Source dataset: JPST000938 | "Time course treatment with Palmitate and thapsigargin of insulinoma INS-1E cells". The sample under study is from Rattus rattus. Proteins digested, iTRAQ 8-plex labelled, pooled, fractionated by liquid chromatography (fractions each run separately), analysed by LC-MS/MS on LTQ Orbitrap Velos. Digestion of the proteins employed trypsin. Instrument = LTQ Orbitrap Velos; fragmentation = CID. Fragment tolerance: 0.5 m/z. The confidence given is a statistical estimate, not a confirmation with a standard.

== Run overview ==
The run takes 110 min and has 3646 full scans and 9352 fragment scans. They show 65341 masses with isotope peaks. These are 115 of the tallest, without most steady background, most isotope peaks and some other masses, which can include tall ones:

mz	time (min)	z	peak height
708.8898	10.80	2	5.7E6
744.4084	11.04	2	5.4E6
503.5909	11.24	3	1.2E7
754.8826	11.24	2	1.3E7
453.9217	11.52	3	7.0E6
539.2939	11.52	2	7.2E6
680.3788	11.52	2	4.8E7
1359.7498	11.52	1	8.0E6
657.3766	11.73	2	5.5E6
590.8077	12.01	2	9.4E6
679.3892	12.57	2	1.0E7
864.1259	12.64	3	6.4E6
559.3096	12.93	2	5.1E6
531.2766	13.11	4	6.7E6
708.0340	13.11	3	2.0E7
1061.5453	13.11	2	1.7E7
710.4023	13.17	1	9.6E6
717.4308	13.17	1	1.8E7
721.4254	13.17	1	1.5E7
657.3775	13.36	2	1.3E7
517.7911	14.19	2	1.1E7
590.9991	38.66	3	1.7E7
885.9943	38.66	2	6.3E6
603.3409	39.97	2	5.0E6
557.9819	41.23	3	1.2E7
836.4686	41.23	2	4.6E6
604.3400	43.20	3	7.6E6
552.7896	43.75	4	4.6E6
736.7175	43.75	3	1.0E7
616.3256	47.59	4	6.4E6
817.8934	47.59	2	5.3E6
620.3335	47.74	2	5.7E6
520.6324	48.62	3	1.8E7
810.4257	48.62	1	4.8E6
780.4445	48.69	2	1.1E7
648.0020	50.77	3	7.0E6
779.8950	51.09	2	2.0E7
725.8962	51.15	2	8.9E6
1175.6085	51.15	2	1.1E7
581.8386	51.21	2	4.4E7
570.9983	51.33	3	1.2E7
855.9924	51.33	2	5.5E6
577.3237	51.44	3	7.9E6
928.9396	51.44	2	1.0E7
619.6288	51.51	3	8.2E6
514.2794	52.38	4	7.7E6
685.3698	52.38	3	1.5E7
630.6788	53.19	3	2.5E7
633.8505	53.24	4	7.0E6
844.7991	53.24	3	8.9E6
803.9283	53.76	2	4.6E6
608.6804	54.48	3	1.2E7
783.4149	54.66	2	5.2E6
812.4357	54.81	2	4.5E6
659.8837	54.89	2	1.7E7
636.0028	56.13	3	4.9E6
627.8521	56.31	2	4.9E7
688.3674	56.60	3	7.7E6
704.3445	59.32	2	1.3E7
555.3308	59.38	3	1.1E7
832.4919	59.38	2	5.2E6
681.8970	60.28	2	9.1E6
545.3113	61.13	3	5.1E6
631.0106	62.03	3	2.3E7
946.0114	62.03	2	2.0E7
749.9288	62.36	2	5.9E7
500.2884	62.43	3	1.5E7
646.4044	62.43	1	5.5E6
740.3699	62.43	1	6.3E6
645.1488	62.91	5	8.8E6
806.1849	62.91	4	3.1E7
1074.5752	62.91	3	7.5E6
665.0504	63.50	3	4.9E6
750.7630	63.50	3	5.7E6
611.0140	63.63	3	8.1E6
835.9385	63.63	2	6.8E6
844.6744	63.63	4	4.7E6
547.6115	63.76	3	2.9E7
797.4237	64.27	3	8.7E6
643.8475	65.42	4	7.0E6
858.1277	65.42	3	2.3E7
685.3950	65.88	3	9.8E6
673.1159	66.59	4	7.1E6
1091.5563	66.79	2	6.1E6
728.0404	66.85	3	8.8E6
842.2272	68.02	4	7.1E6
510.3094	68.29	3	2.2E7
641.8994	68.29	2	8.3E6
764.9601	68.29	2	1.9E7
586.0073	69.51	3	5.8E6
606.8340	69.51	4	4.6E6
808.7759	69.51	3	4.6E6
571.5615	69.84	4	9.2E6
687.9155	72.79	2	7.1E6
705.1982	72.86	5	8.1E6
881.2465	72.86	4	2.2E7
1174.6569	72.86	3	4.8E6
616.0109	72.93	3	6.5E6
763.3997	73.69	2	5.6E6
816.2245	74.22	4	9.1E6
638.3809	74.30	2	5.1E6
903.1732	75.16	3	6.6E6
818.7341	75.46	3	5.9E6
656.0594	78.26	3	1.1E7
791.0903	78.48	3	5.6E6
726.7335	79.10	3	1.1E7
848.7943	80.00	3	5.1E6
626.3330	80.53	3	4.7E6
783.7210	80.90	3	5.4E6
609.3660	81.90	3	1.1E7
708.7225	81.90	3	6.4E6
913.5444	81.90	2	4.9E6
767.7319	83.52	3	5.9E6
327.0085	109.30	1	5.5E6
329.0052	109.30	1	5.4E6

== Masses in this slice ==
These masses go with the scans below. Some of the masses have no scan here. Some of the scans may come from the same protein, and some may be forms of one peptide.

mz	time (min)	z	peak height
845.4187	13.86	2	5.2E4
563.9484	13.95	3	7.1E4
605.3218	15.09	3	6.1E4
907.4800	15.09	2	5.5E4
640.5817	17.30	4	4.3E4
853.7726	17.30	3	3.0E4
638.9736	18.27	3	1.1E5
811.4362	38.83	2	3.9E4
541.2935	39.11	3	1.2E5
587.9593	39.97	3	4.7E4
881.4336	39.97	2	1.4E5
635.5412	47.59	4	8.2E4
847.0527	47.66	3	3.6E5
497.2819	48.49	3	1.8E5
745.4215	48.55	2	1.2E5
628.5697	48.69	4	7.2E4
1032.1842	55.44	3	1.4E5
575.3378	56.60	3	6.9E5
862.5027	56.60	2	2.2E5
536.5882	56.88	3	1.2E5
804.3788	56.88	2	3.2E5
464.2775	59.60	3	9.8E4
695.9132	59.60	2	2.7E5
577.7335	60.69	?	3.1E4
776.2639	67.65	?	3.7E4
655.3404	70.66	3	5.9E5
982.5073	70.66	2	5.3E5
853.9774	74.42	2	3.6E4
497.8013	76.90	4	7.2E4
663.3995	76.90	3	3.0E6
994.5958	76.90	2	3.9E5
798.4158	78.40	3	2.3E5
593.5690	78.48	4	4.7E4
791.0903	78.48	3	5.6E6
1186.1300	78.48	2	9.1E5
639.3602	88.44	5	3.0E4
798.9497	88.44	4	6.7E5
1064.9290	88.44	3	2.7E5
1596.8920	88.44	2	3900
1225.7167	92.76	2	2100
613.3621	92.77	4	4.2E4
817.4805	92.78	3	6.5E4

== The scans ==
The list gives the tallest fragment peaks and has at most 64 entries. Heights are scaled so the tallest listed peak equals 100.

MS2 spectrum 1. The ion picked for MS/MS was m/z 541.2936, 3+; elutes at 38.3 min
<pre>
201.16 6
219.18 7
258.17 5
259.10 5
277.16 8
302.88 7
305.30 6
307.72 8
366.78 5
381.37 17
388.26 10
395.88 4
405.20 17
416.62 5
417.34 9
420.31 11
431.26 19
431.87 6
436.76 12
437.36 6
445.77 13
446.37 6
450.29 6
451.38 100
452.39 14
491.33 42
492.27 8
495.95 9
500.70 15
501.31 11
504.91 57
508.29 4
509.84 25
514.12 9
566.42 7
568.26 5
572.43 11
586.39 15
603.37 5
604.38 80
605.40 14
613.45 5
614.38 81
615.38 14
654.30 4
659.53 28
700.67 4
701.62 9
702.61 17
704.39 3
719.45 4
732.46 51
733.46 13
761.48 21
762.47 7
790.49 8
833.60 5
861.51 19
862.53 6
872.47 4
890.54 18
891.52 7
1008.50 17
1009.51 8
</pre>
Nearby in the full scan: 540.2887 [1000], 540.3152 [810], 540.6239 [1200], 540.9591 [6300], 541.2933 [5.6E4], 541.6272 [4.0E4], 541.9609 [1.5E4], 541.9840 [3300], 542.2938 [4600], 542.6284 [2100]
Candidate sequences:
1) [iTRAQ8plex]-DALQEM[Oxidation]YK[iTRAQ8plex]	99%
Source protein: 1-acylglycerol-3-phosphate O-acyltransferase 3 (Predicted), isoform CRA_b (Agpat3, A6JK33, Rattus norvegicus)
Labelled peaks: y1 451.38, y2 614.38, b3 604.38, b6 2+ 504.91, b4 732.46, b2 491.33, y5 2+ 509.84, y3 761.48, b5 861.51, b5 2+ 431.26, y4 890.54, b6 1008.50, y3 2+ 381.37, b3-H2O or b7 2+ 586.39, y2 iso1 615.38, y1 iso1 452.39, b3 iso1 605.40, b4 iso1 733.46, y4 2+ 445.77, y4-H2O 2+ 436.76, b1 420.31, b6-H2O 2+ 495.95, y2 2+ 307.72, b2 iso1 492.27, b6 iso1 1009.51, y4 iso1 891.52, y3 iso1 762.47, y6 2+ 566.42, b5 iso1 862.53, b4 2+ 366.78, y4-H2O 872.47

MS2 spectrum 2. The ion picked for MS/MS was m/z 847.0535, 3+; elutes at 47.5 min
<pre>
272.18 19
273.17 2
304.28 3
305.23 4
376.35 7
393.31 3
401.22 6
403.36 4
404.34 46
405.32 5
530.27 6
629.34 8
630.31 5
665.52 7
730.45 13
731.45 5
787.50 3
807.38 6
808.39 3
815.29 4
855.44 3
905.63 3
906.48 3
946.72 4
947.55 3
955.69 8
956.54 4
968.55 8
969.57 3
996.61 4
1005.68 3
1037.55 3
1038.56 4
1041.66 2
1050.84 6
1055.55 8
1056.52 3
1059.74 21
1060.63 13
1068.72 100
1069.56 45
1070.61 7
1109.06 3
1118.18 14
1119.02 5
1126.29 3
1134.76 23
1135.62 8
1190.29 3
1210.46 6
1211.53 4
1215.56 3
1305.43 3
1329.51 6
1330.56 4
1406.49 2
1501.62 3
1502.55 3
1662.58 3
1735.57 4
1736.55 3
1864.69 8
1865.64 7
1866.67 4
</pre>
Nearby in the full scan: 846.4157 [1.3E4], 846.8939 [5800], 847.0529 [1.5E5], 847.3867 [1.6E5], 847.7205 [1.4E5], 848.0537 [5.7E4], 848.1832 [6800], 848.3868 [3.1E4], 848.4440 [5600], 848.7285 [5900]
Candidate sequences:
1) [iTRAQ8plex]-VPETFC[Carbamidomethyl]GDNC[Carbamidomethyl]SHTTVEEPR	99%
Source protein: BBX high mobility group box domain containing (Bbx, A0A8I5ZRG6, Rattus norvegicus)
Labelled peaks: y18 2+ 1068.72, b1 404.34, b17 2+ 1134.76, y18-H2O 2+ 1059.74, y2 272.18, y6 730.45, y8 968.55, y9 1055.55, y5 629.34, a1 376.35, y11 2+ 665.52, y4 530.27, b8 1210.46, y3 401.22, y11 1329.51, b4 731.45, b1 iso1 405.32, b15-H2O 2+ 996.61, y11 iso1 1330.56, b8 iso1 1211.53, b6 1038.56, y9 iso1 1056.52, b13 2+ 905.63, y8 iso1 969.57, y10 1215.56, y9-H2O 1037.55, y13 1501.62, b15 2+ 1005.68, y13 iso1 1502.55

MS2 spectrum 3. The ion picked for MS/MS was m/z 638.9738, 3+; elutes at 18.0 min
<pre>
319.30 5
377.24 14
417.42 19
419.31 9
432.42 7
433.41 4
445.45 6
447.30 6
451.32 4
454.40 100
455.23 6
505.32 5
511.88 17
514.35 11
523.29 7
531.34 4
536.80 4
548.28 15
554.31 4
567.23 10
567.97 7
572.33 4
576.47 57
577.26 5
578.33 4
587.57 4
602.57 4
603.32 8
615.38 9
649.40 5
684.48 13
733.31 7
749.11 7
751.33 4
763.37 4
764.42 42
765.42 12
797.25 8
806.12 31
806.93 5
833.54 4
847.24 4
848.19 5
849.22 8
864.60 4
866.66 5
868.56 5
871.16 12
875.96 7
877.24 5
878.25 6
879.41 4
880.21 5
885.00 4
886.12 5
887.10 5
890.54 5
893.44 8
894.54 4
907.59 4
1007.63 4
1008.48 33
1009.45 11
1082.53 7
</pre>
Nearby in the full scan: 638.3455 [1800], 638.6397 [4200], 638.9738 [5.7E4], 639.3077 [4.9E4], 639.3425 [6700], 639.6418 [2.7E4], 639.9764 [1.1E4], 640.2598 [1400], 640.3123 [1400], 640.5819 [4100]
Candidate sequences: unknown

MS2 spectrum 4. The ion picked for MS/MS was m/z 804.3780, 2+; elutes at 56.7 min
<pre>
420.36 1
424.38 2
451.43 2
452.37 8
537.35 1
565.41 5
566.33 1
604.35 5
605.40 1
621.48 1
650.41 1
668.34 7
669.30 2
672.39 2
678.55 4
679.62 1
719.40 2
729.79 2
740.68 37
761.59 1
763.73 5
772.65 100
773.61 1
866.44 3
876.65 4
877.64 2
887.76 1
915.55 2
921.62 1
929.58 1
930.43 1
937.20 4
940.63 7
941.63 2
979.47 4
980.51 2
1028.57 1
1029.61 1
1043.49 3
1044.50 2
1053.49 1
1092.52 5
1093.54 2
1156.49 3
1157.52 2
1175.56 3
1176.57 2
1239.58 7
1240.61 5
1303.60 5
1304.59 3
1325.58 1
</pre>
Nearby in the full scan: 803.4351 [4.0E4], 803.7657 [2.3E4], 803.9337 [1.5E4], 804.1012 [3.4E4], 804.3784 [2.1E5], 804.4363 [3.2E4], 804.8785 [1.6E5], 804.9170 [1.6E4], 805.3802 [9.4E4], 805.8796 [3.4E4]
Candidate sequences:
1) [iTRAQ8plex]-FILM[Oxidation]DC[Carbamidomethyl]M[Oxidation]EGR	90%
Source protein: Ragulator complex protein LAMTOR2 (Lamtor2, A6J687, Rattus norvegicus)
Labelled peaks: b1 452.37, y5 668.34, b5 940.63, b2 565.41, b3 678.55, y8 1043.49, y9 1156.49, b5 iso1 941.63, y5 iso1 669.30, y9 iso1 1157.52, y8 iso1 1044.50, b2 iso1 566.33, b3 iso1 679.62

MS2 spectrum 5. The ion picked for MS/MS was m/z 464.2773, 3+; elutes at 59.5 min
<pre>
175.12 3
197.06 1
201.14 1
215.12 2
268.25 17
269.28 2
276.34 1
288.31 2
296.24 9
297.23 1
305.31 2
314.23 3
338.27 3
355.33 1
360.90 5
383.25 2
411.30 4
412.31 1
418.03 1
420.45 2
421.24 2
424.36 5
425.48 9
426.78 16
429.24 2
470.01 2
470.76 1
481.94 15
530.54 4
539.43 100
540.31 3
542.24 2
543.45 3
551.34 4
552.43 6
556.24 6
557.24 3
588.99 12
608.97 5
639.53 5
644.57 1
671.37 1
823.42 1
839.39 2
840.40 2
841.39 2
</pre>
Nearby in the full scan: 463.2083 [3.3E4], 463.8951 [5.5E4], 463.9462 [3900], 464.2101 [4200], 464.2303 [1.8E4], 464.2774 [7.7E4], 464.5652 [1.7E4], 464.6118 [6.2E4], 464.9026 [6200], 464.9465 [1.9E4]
Candidate sequences:
1) [Acetyl]-ATVDLEK[iTRAQ8plex]LR	99%
Source protein: ATP-dependent 6-phosphofructokinase, liver type (Pfkl, P30835, Rattus norvegicus)
Labelled peaks: y6 2+ 539.43, y8 3+ 426.78, y5 2+ 481.94, y7 2+ 588.99, y4 2+ 425.48, b3-H2O 296.24, b7 2+ 552.43, y3 2+ 360.90, y8 2+ 639.53, b8 2+ 608.97, y1 175.12, b7-H2O 2+ 543.45, b3 314.23, y2 288.31

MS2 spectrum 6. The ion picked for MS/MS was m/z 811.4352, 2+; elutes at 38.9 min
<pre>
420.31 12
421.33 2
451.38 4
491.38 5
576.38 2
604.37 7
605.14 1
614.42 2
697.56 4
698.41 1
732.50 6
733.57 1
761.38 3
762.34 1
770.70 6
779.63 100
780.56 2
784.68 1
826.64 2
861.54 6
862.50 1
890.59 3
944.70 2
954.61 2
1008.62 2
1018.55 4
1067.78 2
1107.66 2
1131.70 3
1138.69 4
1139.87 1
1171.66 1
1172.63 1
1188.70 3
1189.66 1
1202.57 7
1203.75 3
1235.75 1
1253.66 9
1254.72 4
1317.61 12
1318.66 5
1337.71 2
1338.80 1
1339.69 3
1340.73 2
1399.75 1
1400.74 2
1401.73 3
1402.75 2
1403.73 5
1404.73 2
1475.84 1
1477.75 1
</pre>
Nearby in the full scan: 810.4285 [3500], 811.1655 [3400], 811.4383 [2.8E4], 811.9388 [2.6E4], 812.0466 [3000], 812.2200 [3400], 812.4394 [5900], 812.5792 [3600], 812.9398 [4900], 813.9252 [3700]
Same neutral mass as scan 1, at another charge. Shared peaks include that scan's b3, b4, b5, b6, y1, y2, y3 and y4.
Candidate sequences:
1) [iTRAQ8plex]-DALQEM[Oxidation]YK[iTRAQ8plex]	99%
Source protein: 1-acylglycerol-3-phosphate O-acyltransferase 3 (Predicted), isoform CRA_b (Agpat3, A6JK33, Rattus norvegicus)
Labelled peaks: b1 420.31, y7 1202.57, b3 604.37, b5 861.54, b4 732.50, b2 491.38, y1 451.38, y5 1018.55, y3 761.38, y7 iso1 1203.75, y4 890.59, y6 1131.70, b6 1008.62, y2 614.42, b1 iso1 421.33, y3 iso1 762.34, b7 1171.66, b4 iso1 733.57, b5 iso1 862.50, b7 iso1 1172.63

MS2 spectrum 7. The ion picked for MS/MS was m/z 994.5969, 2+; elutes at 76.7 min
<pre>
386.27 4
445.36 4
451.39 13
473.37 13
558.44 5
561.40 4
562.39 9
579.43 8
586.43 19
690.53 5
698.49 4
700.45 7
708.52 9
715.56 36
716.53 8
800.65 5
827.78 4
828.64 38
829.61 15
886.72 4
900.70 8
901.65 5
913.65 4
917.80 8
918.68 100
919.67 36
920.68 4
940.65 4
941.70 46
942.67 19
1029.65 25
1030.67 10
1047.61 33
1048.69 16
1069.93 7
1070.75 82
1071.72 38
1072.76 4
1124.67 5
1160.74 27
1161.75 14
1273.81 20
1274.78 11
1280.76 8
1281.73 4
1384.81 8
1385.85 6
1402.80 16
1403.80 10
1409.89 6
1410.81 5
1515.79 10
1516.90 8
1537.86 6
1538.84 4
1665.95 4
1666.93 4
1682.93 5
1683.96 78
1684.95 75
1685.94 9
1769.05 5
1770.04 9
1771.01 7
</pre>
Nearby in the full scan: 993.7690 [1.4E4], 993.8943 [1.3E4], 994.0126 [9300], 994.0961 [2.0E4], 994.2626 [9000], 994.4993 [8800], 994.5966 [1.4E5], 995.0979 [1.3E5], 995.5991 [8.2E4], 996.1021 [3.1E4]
Candidate sequences:
1) [iTRAQ8plex]-PALELLEPIEQK[iTRAQ8plex]	99%
Source protein: Rab GDP dissociation inhibitor beta (Gdi2, P50399, Rattus norvegicus)
Labelled peaks: y5 918.68, b7 1070.75, b6 941.70, b5 828.64, b7 iso1 1071.72, b4 715.56, y5 iso1 919.67, y6 1047.61, y7 1160.74, y6-H2O 1029.65, y8 1273.81, b3 586.43, b6 iso1 942.67, y6 iso1 1048.69, y9 1402.80, b5 iso1 829.61, y7 iso1 1161.75, b2 473.37, y1 451.39, y8 iso1 1274.78, y10 1515.79, y9 iso1 1403.80, y2-NH3 562.39, y3 708.52, b9 1280.76, y9-H2O 1384.81, b4 iso1 716.53, y10 iso1 1516.90, y2 579.43, y5-H2O 900.70, b10 1409.89, b11 1537.86, y3-H2O 690.53, a5 800.65, b10 iso1 1410.81, a3 558.44, b11 iso1 1538.84, b9 iso1 1281.73, a6 913.65, y2-H2O 561.40, a2 445.36, b4-NH3 698.49

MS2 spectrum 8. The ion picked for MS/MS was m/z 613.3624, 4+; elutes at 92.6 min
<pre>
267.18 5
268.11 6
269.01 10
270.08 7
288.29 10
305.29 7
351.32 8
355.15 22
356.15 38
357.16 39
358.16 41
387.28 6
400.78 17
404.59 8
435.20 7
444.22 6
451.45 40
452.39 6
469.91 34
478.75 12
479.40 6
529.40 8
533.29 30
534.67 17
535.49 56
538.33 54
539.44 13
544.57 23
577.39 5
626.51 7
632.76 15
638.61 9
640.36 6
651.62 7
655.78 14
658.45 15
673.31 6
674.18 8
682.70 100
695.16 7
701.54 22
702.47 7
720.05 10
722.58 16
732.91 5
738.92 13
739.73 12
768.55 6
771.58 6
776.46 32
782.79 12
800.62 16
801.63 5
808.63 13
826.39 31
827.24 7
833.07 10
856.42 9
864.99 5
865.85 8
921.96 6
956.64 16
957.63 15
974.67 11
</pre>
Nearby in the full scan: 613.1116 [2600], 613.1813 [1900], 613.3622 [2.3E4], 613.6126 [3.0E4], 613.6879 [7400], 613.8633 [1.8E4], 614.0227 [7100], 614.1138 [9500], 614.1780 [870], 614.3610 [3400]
Candidate sequences:
1) [iTRAQ8plex]-VEPAVSSIVN[Deamidated]SIQVLASK[iTRAQ8plex]	95%
Source protein: Ribosome-binding protein 1 (Rrbp1, F1M853, Rattus norvegicus)
Labelled peaks: y10 2+ 682.70, y2 538.33, y1 451.45, y13 2+ 826.39, b2 533.29, b8 2+ 544.57, b4 701.54, b7-H2O 956.64, b5 800.62, y4 722.58, y2 iso1 539.44, y11 2+ 738.92, y12 2+ 782.79, b7 974.67, b10 2+ 651.62, b11 2+ 695.16, b4 iso1 702.47, y3 2+ 305.29, y1 iso1 452.39, b14 2+ 864.99, b5 iso1 801.63

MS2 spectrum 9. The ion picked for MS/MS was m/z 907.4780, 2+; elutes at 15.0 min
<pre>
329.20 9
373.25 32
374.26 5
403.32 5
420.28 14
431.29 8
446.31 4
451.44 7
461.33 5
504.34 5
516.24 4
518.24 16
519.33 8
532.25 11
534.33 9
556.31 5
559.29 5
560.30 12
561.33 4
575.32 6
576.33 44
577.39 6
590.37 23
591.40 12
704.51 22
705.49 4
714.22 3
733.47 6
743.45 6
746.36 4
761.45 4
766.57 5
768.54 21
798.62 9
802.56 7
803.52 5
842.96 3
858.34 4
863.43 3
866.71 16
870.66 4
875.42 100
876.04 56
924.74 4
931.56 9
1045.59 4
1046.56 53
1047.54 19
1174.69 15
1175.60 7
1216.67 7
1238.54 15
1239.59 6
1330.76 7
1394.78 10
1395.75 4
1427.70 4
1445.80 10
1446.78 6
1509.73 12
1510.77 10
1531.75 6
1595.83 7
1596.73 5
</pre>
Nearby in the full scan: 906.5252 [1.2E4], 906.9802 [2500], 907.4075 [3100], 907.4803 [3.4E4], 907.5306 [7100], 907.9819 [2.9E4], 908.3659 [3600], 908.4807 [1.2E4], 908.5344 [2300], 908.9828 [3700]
Candidate sequences:
1) [iTRAQ8plex]-RDPEEDGIM[Oxidation]K[iTRAQ8plex]	99%
Source protein: Cohesin subunit SA (Stag2, A0A0G2K4D9, Rattus norvegicus)
Labelled peaks: b6 1046.56, b2 576.33, y4 768.54, b6 iso1 1047.54, y8 1238.54, b5 931.56, b4 802.56, y1 451.44, b8 1216.67, y8 iso1 1239.59, b2 iso1 577.39, b1 461.33, b4 iso1 803.52, b2-NH3 559.29

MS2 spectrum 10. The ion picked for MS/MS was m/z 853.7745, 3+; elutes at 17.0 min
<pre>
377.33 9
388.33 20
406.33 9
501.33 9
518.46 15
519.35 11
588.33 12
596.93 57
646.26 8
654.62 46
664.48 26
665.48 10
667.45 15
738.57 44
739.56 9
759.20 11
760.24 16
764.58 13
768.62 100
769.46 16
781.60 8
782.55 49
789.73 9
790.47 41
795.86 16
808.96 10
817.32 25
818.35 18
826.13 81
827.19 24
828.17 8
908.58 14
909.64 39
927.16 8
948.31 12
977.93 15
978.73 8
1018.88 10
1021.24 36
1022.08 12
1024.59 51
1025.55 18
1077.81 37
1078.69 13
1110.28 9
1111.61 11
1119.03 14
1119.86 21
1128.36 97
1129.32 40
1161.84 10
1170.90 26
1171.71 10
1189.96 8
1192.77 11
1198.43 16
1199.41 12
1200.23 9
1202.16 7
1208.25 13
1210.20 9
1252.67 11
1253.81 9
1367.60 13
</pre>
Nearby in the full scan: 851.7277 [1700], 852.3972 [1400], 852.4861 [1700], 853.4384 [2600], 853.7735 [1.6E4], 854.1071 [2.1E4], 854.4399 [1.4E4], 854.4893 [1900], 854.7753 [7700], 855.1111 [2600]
Candidate sequences:
1) [iTRAQ8plex]-TLSTSDDVEDRENEK[iTRAQ8plex]GR	99%
Source protein: Exocyst complex component 4 (Exoc4, Q62824, Rattus norvegicus)
Labelled peaks: y10 2+ 768.62, y11 2+ 826.13, y7 2+ 596.93, b7 1024.59, y8 2+ 654.62, b6 909.64, y16 2+ 1077.81, y15 2+ 1021.24, y3 664.48, b7 iso1 1025.55, y14 2+ 977.93, b10 1367.60, b3-H2O 588.33, y7 1192.77, b9 1252.67, y3 iso1 665.48, b2-H2O 501.33, b9 iso1 1253.81, b1 406.33, y13 2+ 927.16

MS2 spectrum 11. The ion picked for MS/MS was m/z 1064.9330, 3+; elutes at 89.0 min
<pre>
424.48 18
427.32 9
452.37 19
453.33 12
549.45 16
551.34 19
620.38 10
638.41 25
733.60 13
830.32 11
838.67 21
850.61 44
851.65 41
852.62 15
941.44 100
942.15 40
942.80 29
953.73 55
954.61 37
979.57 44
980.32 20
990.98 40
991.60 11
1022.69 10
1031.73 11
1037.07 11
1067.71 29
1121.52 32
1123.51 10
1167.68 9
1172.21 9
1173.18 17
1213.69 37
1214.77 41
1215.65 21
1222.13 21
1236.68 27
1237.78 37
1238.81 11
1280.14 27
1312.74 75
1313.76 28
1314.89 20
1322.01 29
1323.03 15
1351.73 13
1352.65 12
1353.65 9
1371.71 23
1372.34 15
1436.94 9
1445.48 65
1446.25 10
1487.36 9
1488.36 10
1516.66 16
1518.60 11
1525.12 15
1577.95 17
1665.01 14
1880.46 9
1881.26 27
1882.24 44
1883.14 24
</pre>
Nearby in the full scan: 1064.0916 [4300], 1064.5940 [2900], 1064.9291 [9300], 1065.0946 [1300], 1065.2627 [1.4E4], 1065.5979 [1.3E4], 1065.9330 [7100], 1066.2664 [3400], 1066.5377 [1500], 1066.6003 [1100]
Candidate sequences:
1) [iTRAQ8plex]-FVSISDLFVPK[iTRAQ8plex]DLGTDSQIFISR	99%
Source protein: Rab GDP dissociation inhibitor beta (Gdi2, P50399, Rattus norvegicus)
Labelled peaks: y14 2+ 941.44, b9 1312.74, b6 953.73, b12 2+ 979.57, y7 850.61, y15 2+ 990.98, b6 iso1 954.61, b8 1213.69, y21 2+ 1322.01, b9 iso1 1313.76, b18 2+ 1280.14, y11 1236.68, b3 638.41, y22 2+ 1371.71, y19 2+ 1222.13, b5 838.67, b1 452.37, b2 551.34, y12 1351.73, y12 iso1 1352.65, b3-H2O 620.38, y10 1123.51, b16 2+ 1172.21

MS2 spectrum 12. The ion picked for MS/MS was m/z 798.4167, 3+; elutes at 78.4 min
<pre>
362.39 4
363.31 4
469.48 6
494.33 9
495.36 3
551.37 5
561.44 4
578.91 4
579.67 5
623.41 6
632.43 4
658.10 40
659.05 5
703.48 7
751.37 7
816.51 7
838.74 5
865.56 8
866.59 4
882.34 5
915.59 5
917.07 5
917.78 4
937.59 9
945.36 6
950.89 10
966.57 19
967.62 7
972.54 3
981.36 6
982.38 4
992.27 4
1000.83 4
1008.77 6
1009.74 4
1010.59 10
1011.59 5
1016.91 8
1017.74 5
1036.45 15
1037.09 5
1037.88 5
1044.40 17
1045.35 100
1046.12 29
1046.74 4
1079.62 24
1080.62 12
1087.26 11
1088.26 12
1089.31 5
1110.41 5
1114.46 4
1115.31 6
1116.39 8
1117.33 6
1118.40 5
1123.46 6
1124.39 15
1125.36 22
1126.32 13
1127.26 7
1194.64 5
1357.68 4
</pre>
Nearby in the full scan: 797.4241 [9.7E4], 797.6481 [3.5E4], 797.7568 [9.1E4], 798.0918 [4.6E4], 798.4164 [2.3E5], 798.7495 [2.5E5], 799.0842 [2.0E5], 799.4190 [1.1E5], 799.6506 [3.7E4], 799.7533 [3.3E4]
Candidate sequences: unidentified

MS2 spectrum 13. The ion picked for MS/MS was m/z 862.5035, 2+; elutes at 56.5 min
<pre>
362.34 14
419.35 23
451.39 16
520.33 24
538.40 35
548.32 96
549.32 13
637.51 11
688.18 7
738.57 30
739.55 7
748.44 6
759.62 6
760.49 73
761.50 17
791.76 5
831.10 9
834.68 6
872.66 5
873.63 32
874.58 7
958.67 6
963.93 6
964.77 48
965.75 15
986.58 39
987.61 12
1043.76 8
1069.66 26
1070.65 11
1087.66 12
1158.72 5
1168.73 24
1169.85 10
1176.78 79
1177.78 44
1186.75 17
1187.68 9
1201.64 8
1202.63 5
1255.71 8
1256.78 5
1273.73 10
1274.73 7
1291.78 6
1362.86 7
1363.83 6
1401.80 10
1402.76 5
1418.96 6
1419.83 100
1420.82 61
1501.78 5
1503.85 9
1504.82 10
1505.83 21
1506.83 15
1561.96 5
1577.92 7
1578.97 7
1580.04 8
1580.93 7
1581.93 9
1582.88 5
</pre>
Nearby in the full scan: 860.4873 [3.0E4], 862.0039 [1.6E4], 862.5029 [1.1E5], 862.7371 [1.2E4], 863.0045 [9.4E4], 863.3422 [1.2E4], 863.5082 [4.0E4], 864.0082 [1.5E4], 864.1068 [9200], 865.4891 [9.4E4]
Candidate sequences:
1) [iTRAQ8plex]-GGEPDLLTVSK[iTRAQ8plex]	99%
Source protein: Nucleolar GTP-binding protein 2 (Gnl2, F7ENI9, Rattus norvegicus)
Labelled peaks: b3 548.32, y8 1176.78, b5 760.49, y6 964.77, y8 iso1 1177.78, b7 986.58, y2 538.40, b6 873.63, y4 738.57, b8-H2O 1069.66, a3 or y2-H2O 520.33, b9-H2O 1168.73, b2 419.35, b5 iso1 761.50, b9 1186.75, y1 451.39, y6 iso1 965.75, b1 362.34, b3 iso1 549.32, b7 iso1 987.61, b8 1087.66, y3 637.51, b8-H2O iso1 1070.65, b10 1273.73, b9-H2O iso1 1169.85, b9 iso1 1187.68, b10-H2O 1255.71, y10 1362.86, b6 iso1 874.58, y4 iso1 739.55, b10 iso1 1274.73, y5-NH3 834.68, y10 iso1 1363.83, a7 958.67

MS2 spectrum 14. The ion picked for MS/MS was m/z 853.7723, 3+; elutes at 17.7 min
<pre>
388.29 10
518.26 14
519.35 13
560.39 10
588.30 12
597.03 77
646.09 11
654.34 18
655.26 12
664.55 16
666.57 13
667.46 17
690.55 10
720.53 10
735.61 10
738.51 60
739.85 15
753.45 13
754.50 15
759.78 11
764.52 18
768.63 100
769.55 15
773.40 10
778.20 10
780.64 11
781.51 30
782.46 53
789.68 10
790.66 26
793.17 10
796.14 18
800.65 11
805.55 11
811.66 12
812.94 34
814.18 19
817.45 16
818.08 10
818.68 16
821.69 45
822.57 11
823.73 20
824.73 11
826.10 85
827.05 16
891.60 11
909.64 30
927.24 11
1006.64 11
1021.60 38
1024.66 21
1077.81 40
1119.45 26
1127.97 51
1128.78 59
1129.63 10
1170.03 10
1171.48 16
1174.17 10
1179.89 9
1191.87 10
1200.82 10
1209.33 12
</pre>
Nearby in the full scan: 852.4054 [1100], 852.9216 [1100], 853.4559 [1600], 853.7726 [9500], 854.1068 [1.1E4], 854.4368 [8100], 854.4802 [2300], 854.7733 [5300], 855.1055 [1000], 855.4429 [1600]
The same precursor as scan 10. Recurring here: scan 10's b7, y3, y7 2+, y8 2+, y10 2+, y11 2+, y13 2+ and y16 2+.
Candidate sequences:
1) [iTRAQ8plex]-TLSTSDDVEDRENEK[iTRAQ8plex]GR	99%
Source protein: Exocyst complex component 4 (Exoc4, Q62824, Rattus norvegicus)
Labelled peaks: y10 2+ 768.63, y11 2+ 826.10, y7 2+ 597.03, y16 2+ 1077.81, b6 909.64, b7 1024.66, y8 2+ 654.34, y3 664.55, y13 2+ 927.24

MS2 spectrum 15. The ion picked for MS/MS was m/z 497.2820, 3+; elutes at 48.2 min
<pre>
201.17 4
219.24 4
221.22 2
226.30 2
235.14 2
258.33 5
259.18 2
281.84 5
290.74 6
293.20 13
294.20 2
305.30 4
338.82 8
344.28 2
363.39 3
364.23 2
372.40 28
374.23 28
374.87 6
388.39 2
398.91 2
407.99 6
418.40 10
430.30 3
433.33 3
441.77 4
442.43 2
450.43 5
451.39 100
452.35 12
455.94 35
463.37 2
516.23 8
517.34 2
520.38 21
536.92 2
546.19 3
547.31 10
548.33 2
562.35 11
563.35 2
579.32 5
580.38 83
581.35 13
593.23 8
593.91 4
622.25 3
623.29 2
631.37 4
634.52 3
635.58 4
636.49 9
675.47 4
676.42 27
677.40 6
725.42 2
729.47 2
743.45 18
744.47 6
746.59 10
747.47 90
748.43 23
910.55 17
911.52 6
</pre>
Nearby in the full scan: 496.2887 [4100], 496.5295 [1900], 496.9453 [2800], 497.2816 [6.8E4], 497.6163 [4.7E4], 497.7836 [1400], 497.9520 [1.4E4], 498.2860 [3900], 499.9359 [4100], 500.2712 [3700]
Candidate sequences:
1) [iTRAQ8plex]-LEEAYEK[iTRAQ8plex]	85%
2) [iTRAQ8plex]-IEEAYEK[iTRAQ8plex]	10%
These differ only by I and L, which have the same mass.
Source protein: Exocyst complex component 4 (Exoc4, Q62824, Rattus norvegicus)
Labelled peaks, taking the likeliest candidate: y1 451.39, b4 747.47, y2 580.38, b5 2+ 455.94, y3 2+ 372.40, b4 2+ 374.23, b3 676.42, b4 iso1 748.43, b6 2+ 520.38, y3 743.45, b5 910.55, y2 iso1 581.35, y1 iso1 452.35, y2-H2O 562.35, b1 418.40, b2 547.31, b5 iso1 911.52, y4 2+ 407.99, y3 iso1 744.47, y2 2+ 290.74, b3 iso1 677.40, y1-H2O 433.33, b4-H2O 729.47, y6 2+ 536.92, b2 iso1 548.33, y2-H2O iso1 563.35

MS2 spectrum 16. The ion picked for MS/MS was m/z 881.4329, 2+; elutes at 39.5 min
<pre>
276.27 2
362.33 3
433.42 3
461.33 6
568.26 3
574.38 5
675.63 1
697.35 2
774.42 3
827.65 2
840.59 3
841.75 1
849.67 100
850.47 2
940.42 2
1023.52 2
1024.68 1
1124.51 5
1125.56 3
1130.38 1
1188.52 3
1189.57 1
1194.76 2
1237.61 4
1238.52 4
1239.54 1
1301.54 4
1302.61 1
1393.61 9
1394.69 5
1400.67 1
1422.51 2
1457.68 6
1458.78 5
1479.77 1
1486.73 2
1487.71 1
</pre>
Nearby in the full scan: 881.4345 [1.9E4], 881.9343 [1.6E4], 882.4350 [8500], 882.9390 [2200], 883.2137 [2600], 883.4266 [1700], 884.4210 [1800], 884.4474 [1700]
Candidate sequences:
1) [iTRAQ8plex]-GVITM[Oxidation]NEEYETR	90%
Source protein: Phosphatidylglycerophosphatase and protein-tyrosine phosphatase 1 (Ptpmt1, P0C089, Rattus norvegicus)
Labelled peaks: b2 461.33, b3 574.38, y10 1301.54, b1 362.33, y9 1188.52, a2 433.42, y4 568.26, y5 697.35, b8 1194.76, y2 276.27, b10 1486.73, y10 iso1 1302.61, b10 iso1 1487.71, y9 iso1 1189.57

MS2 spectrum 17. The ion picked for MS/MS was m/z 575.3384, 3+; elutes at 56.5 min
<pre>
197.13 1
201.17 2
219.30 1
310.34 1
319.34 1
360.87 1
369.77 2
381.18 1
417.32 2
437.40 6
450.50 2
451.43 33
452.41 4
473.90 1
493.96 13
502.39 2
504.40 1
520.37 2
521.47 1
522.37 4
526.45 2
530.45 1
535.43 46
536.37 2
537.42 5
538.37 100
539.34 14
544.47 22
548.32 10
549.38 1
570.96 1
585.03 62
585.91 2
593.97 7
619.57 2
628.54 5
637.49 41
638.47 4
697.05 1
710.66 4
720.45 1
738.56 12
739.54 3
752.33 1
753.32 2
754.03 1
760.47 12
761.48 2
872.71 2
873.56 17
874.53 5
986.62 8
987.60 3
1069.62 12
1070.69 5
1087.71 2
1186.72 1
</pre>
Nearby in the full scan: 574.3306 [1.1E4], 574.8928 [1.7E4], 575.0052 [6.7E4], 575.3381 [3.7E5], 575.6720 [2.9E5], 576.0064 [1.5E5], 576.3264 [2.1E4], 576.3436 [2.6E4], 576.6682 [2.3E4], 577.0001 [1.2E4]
Same neutral mass as scan 13, in a different charge state and at about the same time. Recurring here: that scan's b6, b7, b8, b9, y1, y2, y3 and y4.
Candidate sequences:
1) [iTRAQ8plex]-GGEPDLLTVSK[iTRAQ8plex]	99%
Source protein: Nucleolar GTP-binding protein 2 (Gnl2, F7ENI9, Rattus norvegicus)
Labelled peaks: y2 538.37, b9-H2O 2+ 585.03, b8-H2O 2+ 535.43, y3 637.49, y1 451.43, b8 2+ 544.47, b6 873.56, y2 iso1 539.34, b7 2+ 493.96, b8-H2O 1069.62, y4 738.56, b5 760.47, b3 548.32, b7 986.62, b9 2+ 593.97, b6 2+ 437.40, b6 iso1 874.53, b10-H2O 2+ 628.54, b8-H2O iso1 1070.69, y1 iso1 452.41, y3 iso1 638.47, b7 iso1 987.60, y4 iso1 739.54, b5 iso1 761.48, b8 1087.71, b3 iso1 549.38, b9 1186.72

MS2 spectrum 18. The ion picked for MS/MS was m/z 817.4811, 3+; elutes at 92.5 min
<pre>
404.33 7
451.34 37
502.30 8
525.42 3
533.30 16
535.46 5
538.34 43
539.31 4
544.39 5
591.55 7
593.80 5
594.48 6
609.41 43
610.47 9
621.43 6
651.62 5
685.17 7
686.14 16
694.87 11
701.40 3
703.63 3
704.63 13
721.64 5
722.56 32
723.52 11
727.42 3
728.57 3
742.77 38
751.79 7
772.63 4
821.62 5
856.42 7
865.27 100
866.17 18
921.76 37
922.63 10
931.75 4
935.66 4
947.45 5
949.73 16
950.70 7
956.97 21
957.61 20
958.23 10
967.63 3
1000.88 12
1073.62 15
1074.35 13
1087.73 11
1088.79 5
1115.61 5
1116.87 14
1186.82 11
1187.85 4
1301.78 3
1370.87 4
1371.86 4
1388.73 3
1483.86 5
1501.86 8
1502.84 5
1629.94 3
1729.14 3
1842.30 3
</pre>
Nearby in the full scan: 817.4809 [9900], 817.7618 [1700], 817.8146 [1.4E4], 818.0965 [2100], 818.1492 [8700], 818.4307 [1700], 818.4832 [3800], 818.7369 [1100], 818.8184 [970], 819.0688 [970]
Same neutral mass as scan 8, at another charge and at about the same time. Shared peaks include that scan's b2, b4, b10 2+, b11 2+, b14 2+, y1, y2 and y4.
Candidate sequences:
1) [iTRAQ8plex]-VEPAVSSIVN[Deamidated]SIQVLASK[iTRAQ8plex]	95%
Source protein: Ribosome-binding protein 1 (Rrbp1, F1M853, Rattus norvegicus)
Labelled peaks: b14 2+ 865.27, y3 609.41, y2 538.34, b12-H2O 2+ 742.77, b15 2+ 921.76, y1 451.34, y4 722.56, b16 2+ 956.97, b2 533.30, y6 949.73, b11-H2O 2+ 686.14, y4-H2O 704.63, b17 2+ 1000.88, b8 1087.73, b9 1186.82, b11 2+ 694.87, y4 iso1 723.52, y3 iso1 610.47, b12 1501.86, y6 iso1 950.70, b12 2+ 751.79, b1 404.33, y3-H2O 591.55, y5 821.62, b12-H2O 1483.86, b12 iso1 1502.84, b8 iso1 1088.79, b10 2+ 651.62, b9 iso1 1187.85, b11-H2O 1370.87, a5 772.63, y2 iso1 539.31, y6-H2O 931.75, b11-H2O iso1 1371.86, b11 1388.73, b10 1301.78, b15 1842.30, b14 1729.14, b13 1629.94, b4 701.40

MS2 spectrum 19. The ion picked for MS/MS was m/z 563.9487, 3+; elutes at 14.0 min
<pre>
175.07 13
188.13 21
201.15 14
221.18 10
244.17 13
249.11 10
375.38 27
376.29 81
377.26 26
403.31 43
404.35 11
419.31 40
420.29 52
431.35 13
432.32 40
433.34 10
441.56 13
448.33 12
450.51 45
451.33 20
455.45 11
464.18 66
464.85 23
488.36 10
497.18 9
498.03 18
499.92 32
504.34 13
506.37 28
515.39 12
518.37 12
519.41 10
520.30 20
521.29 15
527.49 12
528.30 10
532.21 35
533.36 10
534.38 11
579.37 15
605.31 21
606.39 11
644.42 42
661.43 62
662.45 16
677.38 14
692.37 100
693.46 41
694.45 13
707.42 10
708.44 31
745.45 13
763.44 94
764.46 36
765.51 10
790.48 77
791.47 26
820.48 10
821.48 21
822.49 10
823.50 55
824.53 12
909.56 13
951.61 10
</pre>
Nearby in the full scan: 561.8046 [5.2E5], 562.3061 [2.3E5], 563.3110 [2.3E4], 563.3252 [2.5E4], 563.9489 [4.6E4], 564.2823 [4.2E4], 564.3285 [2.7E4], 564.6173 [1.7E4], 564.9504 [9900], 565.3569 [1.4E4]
Candidate sequences:
1) [iTRAQ8plex]-NIEEHASSDVER	99%
Source protein: Ras-related protein Rab-8B (Rab8b, P70550, Rattus norvegicus)
Labelled peaks: y6 692.37, y7 763.44, b4 790.48, b3 661.43, y3 403.31, b9 2+ 644.42, y6 iso1 693.46, b1 419.31, y7 iso1 764.46, b6 2+ 499.92, b4 iso1 791.47, y5 605.31, b3 iso1 662.45, a2 504.34, y1 175.07, b5-H2O 909.56, y9 2+ or b2-NH3 515.39, y4 518.37, y3 iso1 404.35, b7-H2O 2+ 534.38, y5 iso1 606.39

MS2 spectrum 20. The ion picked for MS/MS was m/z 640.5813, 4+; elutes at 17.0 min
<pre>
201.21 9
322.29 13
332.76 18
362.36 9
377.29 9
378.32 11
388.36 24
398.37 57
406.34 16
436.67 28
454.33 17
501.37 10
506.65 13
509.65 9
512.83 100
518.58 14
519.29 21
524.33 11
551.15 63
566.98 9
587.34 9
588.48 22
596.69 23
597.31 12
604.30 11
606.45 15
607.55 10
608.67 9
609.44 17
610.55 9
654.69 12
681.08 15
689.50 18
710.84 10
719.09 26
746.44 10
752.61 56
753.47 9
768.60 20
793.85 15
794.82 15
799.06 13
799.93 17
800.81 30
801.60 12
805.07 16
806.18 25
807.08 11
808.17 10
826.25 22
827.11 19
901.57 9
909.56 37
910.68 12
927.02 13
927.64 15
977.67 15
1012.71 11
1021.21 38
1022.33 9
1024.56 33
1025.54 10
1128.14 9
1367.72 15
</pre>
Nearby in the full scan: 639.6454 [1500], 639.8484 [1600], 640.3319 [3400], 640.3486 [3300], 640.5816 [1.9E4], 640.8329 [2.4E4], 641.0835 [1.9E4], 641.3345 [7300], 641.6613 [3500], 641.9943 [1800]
Same neutral mass as scan 14, in a different charge state. Shared peaks include scan 14's b6, b7, y8 2+, y10 2+, y11 2+ and y13 2+.
Candidate sequences:
1) [iTRAQ8plex]-TLSTSDDVEDRENEK[iTRAQ8plex]GR	99%
Source protein: Exocyst complex component 4 (Exoc4, Q62824, Rattus norvegicus)
Labelled peaks: y10 3+ or b7 2+ 512.83, y11 3+ 551.15, y15 2+ 1021.21, b6 909.56, b7 1024.56, y9 2+ or y16 3+ 719.09, b3-H2O 588.48, y11 2+ 826.25, b2 519.29, y10 2+ 768.60, y3 2+ 332.76, b4-H2O 689.50, y5 2+ 454.33, b1 406.34, b10 1367.72, b3 606.45, y14 2+ 977.67, y13 2+ 927.02, b6 iso1 910.68, y8 2+ 654.69, a1 378.32, b7 iso1 1025.54, b2-H2O 501.37

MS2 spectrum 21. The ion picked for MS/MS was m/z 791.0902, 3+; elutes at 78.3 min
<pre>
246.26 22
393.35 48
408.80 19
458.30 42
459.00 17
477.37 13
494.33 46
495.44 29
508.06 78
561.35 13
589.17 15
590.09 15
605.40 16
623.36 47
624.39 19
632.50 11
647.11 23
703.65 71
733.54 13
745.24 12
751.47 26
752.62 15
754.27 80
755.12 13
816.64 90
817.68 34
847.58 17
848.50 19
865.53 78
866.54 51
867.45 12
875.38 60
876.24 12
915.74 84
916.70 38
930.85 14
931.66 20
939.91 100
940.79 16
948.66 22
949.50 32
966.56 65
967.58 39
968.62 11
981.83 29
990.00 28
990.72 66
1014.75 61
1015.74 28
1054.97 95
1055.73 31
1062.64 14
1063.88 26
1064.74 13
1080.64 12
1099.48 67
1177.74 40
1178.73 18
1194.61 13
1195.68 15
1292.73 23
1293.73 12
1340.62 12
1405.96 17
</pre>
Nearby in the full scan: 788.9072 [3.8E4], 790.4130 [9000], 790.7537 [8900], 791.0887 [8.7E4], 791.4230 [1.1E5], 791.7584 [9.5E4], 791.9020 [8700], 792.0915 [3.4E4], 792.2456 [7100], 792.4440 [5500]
Candidate sequences:
1) [iTRAQ8plex]-GAQAAIVVYDITNQETFAR	99%
Source protein: small monomeric GTPase (Rab5b, F7F3T1, Rattus norvegicus)
Labelled peaks: b15 2+ 939.91, b6 816.64, b7 915.74, b12 2+ 754.27, y7 865.53, b11 2+ 703.65, b18 2+ 1099.48, y8 966.56, b8 1014.75, b14 2+ 875.38, y7 iso1 866.54, y3 393.35, y5 623.36, y4 494.33, b9 1177.74, y8 iso1 967.58, b7 iso1 916.70, b6 iso1 817.68, b8 iso1 1015.74, b16 2+ 990.00, b17 2+ 1063.88, y6 751.47, b10 2+ 647.11, b10 1292.73, y8-H2O 948.66, y2 246.26, y5 iso1 624.39, y7-NH3 848.50, b9 iso1 1178.73, b11 1405.96, y7-H2O 847.58, y5-H2O 605.40, y6 iso1 752.62, y9-NH3 1062.64, b15-H2O 2+ 930.85, y4-NH3 477.37, b3 561.35, y6-H2O 733.54, y10 1194.61, b12-H2O 2+ 745.24, b10 iso1 1293.73, b4 632.50

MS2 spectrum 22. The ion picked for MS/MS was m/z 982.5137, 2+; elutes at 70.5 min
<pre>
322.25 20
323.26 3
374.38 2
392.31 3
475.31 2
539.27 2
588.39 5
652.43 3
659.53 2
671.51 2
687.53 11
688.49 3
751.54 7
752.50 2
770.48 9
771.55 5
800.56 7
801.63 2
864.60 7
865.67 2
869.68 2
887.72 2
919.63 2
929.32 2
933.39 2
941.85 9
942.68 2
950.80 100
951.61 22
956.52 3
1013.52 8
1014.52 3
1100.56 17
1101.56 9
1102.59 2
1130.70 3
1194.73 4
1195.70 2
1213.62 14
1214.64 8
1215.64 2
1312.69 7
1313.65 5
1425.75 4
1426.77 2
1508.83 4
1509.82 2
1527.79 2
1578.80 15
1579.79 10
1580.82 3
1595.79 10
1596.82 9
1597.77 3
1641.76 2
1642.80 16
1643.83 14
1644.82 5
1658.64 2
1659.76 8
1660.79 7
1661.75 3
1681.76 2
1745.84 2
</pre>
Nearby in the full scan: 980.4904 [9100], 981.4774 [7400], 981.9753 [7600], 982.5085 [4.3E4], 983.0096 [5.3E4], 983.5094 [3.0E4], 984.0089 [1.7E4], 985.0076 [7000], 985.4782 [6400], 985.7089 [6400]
Candidate sequences:
1) [iTRAQ8plex]-SM[Oxidation]LVISGGEGYIDFR	90%
Source protein: C-Jun-amino-terminal kinase-interacting protein 4 (Spag9, A0A0G2K6E8, Rattus norvegicus)
Labelled peaks: b6 951.61, y2 322.25, y10 1100.56, b13 1642.80, y11 1213.62, b13 iso1 1643.83, y10 iso1 1101.56, y6 770.48, y11 iso1 1214.64, y9 1013.52, b4 751.54, b5 864.60, y12 1312.69, y12 iso1 1313.65, y6 iso1 771.55, b9 1194.73, y13 1425.75, b3 652.43, y8 956.52, y9 iso1 1014.52, b1 392.31, b5 iso1 865.67, y13 iso1 1426.77, b12 1527.79, b2 539.27

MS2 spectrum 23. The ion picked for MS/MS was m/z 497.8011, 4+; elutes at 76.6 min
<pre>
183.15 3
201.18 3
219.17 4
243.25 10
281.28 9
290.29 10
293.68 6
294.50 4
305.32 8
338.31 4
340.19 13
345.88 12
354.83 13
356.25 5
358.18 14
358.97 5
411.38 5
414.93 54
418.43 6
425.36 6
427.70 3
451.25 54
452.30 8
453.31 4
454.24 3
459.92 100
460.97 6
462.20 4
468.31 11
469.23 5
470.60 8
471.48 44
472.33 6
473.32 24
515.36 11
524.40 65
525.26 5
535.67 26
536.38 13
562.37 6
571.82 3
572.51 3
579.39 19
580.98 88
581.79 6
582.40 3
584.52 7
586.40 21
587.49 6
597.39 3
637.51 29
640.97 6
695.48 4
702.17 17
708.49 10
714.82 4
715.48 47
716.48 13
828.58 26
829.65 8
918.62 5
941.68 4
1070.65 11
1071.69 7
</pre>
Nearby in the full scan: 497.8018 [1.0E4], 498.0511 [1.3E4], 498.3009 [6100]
The same neutral mass as scan 7, in a different charge state and at about the same time. Shared peaks include scan 7's b4, b5, b6, b7, y1, y2, y3 and y5.
Candidate sequences:
1) [iTRAQ8plex]-PALELLEPIEQK[iTRAQ8plex]	99%
Source protein: Rab GDP dissociation inhibitor beta (Gdi2, P50399, Rattus norvegicus)
Labelled peaks: y5 2+ 459.92, y7 2+ 580.98, y6 2+ 524.40, b5 2+ 414.93, y1 451.25, b4 715.48, b6 2+ 471.48, y8 2+ 637.51, b7 2+ 535.67, b5 828.58, b2 473.32, b3 586.40, y2 579.39, y9 2+ 702.17, b4 2+ 358.18, b4 iso1 716.48, y3 2+ 354.83, y6-H2O 2+ 515.36, b7 1070.65, y2 2+ 290.29, y3 708.49, y1 iso1 452.30, b5 iso1 829.65, b7 iso1 1071.69, b8 2+ 584.52, b3 iso1 587.49, b9 2+ 640.97, y2-NH3 562.37, y4 2+ 411.38, y5 918.62, b6 941.68

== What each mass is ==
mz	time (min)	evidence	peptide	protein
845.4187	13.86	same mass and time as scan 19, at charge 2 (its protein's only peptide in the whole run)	[iTRAQ8plex]-NIEEHASSDVER	Rab8b (rests on one peptide)
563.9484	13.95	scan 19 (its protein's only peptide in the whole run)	[iTRAQ8plex]-NIEEHASSDVER	Rab8b (rests on one peptide)
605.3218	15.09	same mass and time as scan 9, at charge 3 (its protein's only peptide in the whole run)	[iTRAQ8plex]-RDPEEDGIM[Oxidation]K[iTRAQ8plex]	Stag2 (rests on one peptide)
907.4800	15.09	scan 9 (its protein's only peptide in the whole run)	[iTRAQ8plex]-RDPEEDGIM[Oxidation]K[iTRAQ8plex]	Stag2 (rests on one peptide)
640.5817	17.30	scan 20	[iTRAQ8plex]-TLSTSDDVEDRENEK[iTRAQ8plex]GR	Exoc4
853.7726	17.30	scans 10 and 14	[iTRAQ8plex]-TLSTSDDVEDRENEK[iTRAQ8plex]GR	Exoc4
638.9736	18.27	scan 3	unknown	-
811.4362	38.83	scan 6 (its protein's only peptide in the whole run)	[iTRAQ8plex]-DALQEM[Oxidation]YK[iTRAQ8plex]	Agpat3 (rests on one peptide)
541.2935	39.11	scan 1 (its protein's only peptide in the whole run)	[iTRAQ8plex]-DALQEM[Oxidation]YK[iTRAQ8plex]	Agpat3 (rests on one peptide)
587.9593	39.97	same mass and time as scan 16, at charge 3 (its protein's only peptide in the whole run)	[iTRAQ8plex]-GVITM[Oxidation]NEEYETR	Ptpmt1 (rests on one peptide)
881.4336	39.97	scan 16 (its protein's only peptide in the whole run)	[iTRAQ8plex]-GVITM[Oxidation]NEEYETR	Ptpmt1 (rests on one peptide)
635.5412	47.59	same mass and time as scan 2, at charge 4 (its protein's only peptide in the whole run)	[iTRAQ8plex]-VPETFC[Carbamidomethyl]GDNC[Carbamidomethyl]SHTTVEEPR	Bbx (rests on one peptide)
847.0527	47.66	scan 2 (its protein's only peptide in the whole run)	[iTRAQ8plex]-VPETFC[Carbamidomethyl]GDNC[Carbamidomethyl]SHTTVEEPR	Bbx (rests on one peptide)
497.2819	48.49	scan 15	[iTRAQ8plex]-LEEAYEK[iTRAQ8plex]	Exoc4
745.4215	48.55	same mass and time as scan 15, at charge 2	[iTRAQ8plex]-LEEAYEK[iTRAQ8plex]	Exoc4
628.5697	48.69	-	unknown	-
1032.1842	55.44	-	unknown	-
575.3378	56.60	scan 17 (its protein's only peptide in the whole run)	[iTRAQ8plex]-GGEPDLLTVSK[iTRAQ8plex]	Gnl2 (rests on one peptide)
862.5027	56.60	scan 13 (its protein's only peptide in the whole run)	[iTRAQ8plex]-GGEPDLLTVSK[iTRAQ8plex]	Gnl2 (rests on one peptide)
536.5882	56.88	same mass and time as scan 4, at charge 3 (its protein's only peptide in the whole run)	[iTRAQ8plex]-FILM[Oxidation]DC[Carbamidomethyl]M[Oxidation]EGR	Lamtor2 (rests on one peptide)
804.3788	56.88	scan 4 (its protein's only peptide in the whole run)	[iTRAQ8plex]-FILM[Oxidation]DC[Carbamidomethyl]M[Oxidation]EGR	Lamtor2 (rests on one peptide)
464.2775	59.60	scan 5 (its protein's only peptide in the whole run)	[Acetyl]-ATVDLEK[iTRAQ8plex]LR	Pfkl (rests on one peptide)
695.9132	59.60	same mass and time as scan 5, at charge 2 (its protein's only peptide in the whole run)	[Acetyl]-ATVDLEK[iTRAQ8plex]LR	Pfkl (rests on one peptide)
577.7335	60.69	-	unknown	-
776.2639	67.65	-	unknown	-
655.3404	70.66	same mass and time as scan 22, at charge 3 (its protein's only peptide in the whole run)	[iTRAQ8plex]-SM[Oxidation]LVISGGEGYIDFR	Spag9 (rests on one peptide)
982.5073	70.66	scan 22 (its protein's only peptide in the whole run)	[iTRAQ8plex]-SM[Oxidation]LVISGGEGYIDFR	Spag9 (rests on one peptide)
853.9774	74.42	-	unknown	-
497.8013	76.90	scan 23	[iTRAQ8plex]-PALELLEPIEQK[iTRAQ8plex]	Gdi2
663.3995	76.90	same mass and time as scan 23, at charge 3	[iTRAQ8plex]-PALELLEPIEQK[iTRAQ8plex]	Gdi2
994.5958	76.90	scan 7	[iTRAQ8plex]-PALELLEPIEQK[iTRAQ8plex]	Gdi2
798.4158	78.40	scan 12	unknown	-
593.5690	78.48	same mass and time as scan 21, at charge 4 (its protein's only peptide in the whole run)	[iTRAQ8plex]-GAQAAIVVYDITNQETFAR	Rab5b (rests on one peptide)
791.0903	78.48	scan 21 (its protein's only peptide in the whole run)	[iTRAQ8plex]-GAQAAIVVYDITNQETFAR	Rab5b (rests on one peptide)
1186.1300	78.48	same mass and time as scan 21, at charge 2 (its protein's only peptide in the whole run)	[iTRAQ8plex]-GAQAAIVVYDITNQETFAR	Rab5b (rests on one peptide)
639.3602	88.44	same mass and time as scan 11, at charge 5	[iTRAQ8plex]-FVSISDLFVPK[iTRAQ8plex]DLGTDSQIFISR	Gdi2
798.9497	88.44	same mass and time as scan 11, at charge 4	[iTRAQ8plex]-FVSISDLFVPK[iTRAQ8plex]DLGTDSQIFISR	Gdi2
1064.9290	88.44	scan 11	[iTRAQ8plex]-FVSISDLFVPK[iTRAQ8plex]DLGTDSQIFISR	Gdi2
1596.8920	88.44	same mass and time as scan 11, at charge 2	[iTRAQ8plex]-FVSISDLFVPK[iTRAQ8plex]DLGTDSQIFISR	Gdi2
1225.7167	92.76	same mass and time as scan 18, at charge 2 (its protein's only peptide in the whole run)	[iTRAQ8plex]-VEPAVSSIVN[Deamidated]SIQVLASK[iTRAQ8plex]	Rrbp1 (rests on one peptide)
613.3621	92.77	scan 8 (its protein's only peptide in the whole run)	[iTRAQ8plex]-VEPAVSSIVN[Deamidated]SIQVLASK[iTRAQ8plex]	Rrbp1 (rests on one peptide)
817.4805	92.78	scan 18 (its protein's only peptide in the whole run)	[iTRAQ8plex]-VEPAVSSIVN[Deamidated]SIQVLASK[iTRAQ8plex]	Rrbp1 (rests on one peptide)

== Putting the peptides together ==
- Scans 7, 11 and 23: 2 peptides of Rab GDP dissociation inhibitor beta (Gdi2, P50399, Rattus norvegicus). These scans cover residues 368-402 of its 445 residues.
- Scans 10, 14, 15 and 20: 2 peptides of Exocyst complex component 4 (Exoc4, Q62824, Rattus norvegicus). These scans cover residues 30-53 of its 975 residues.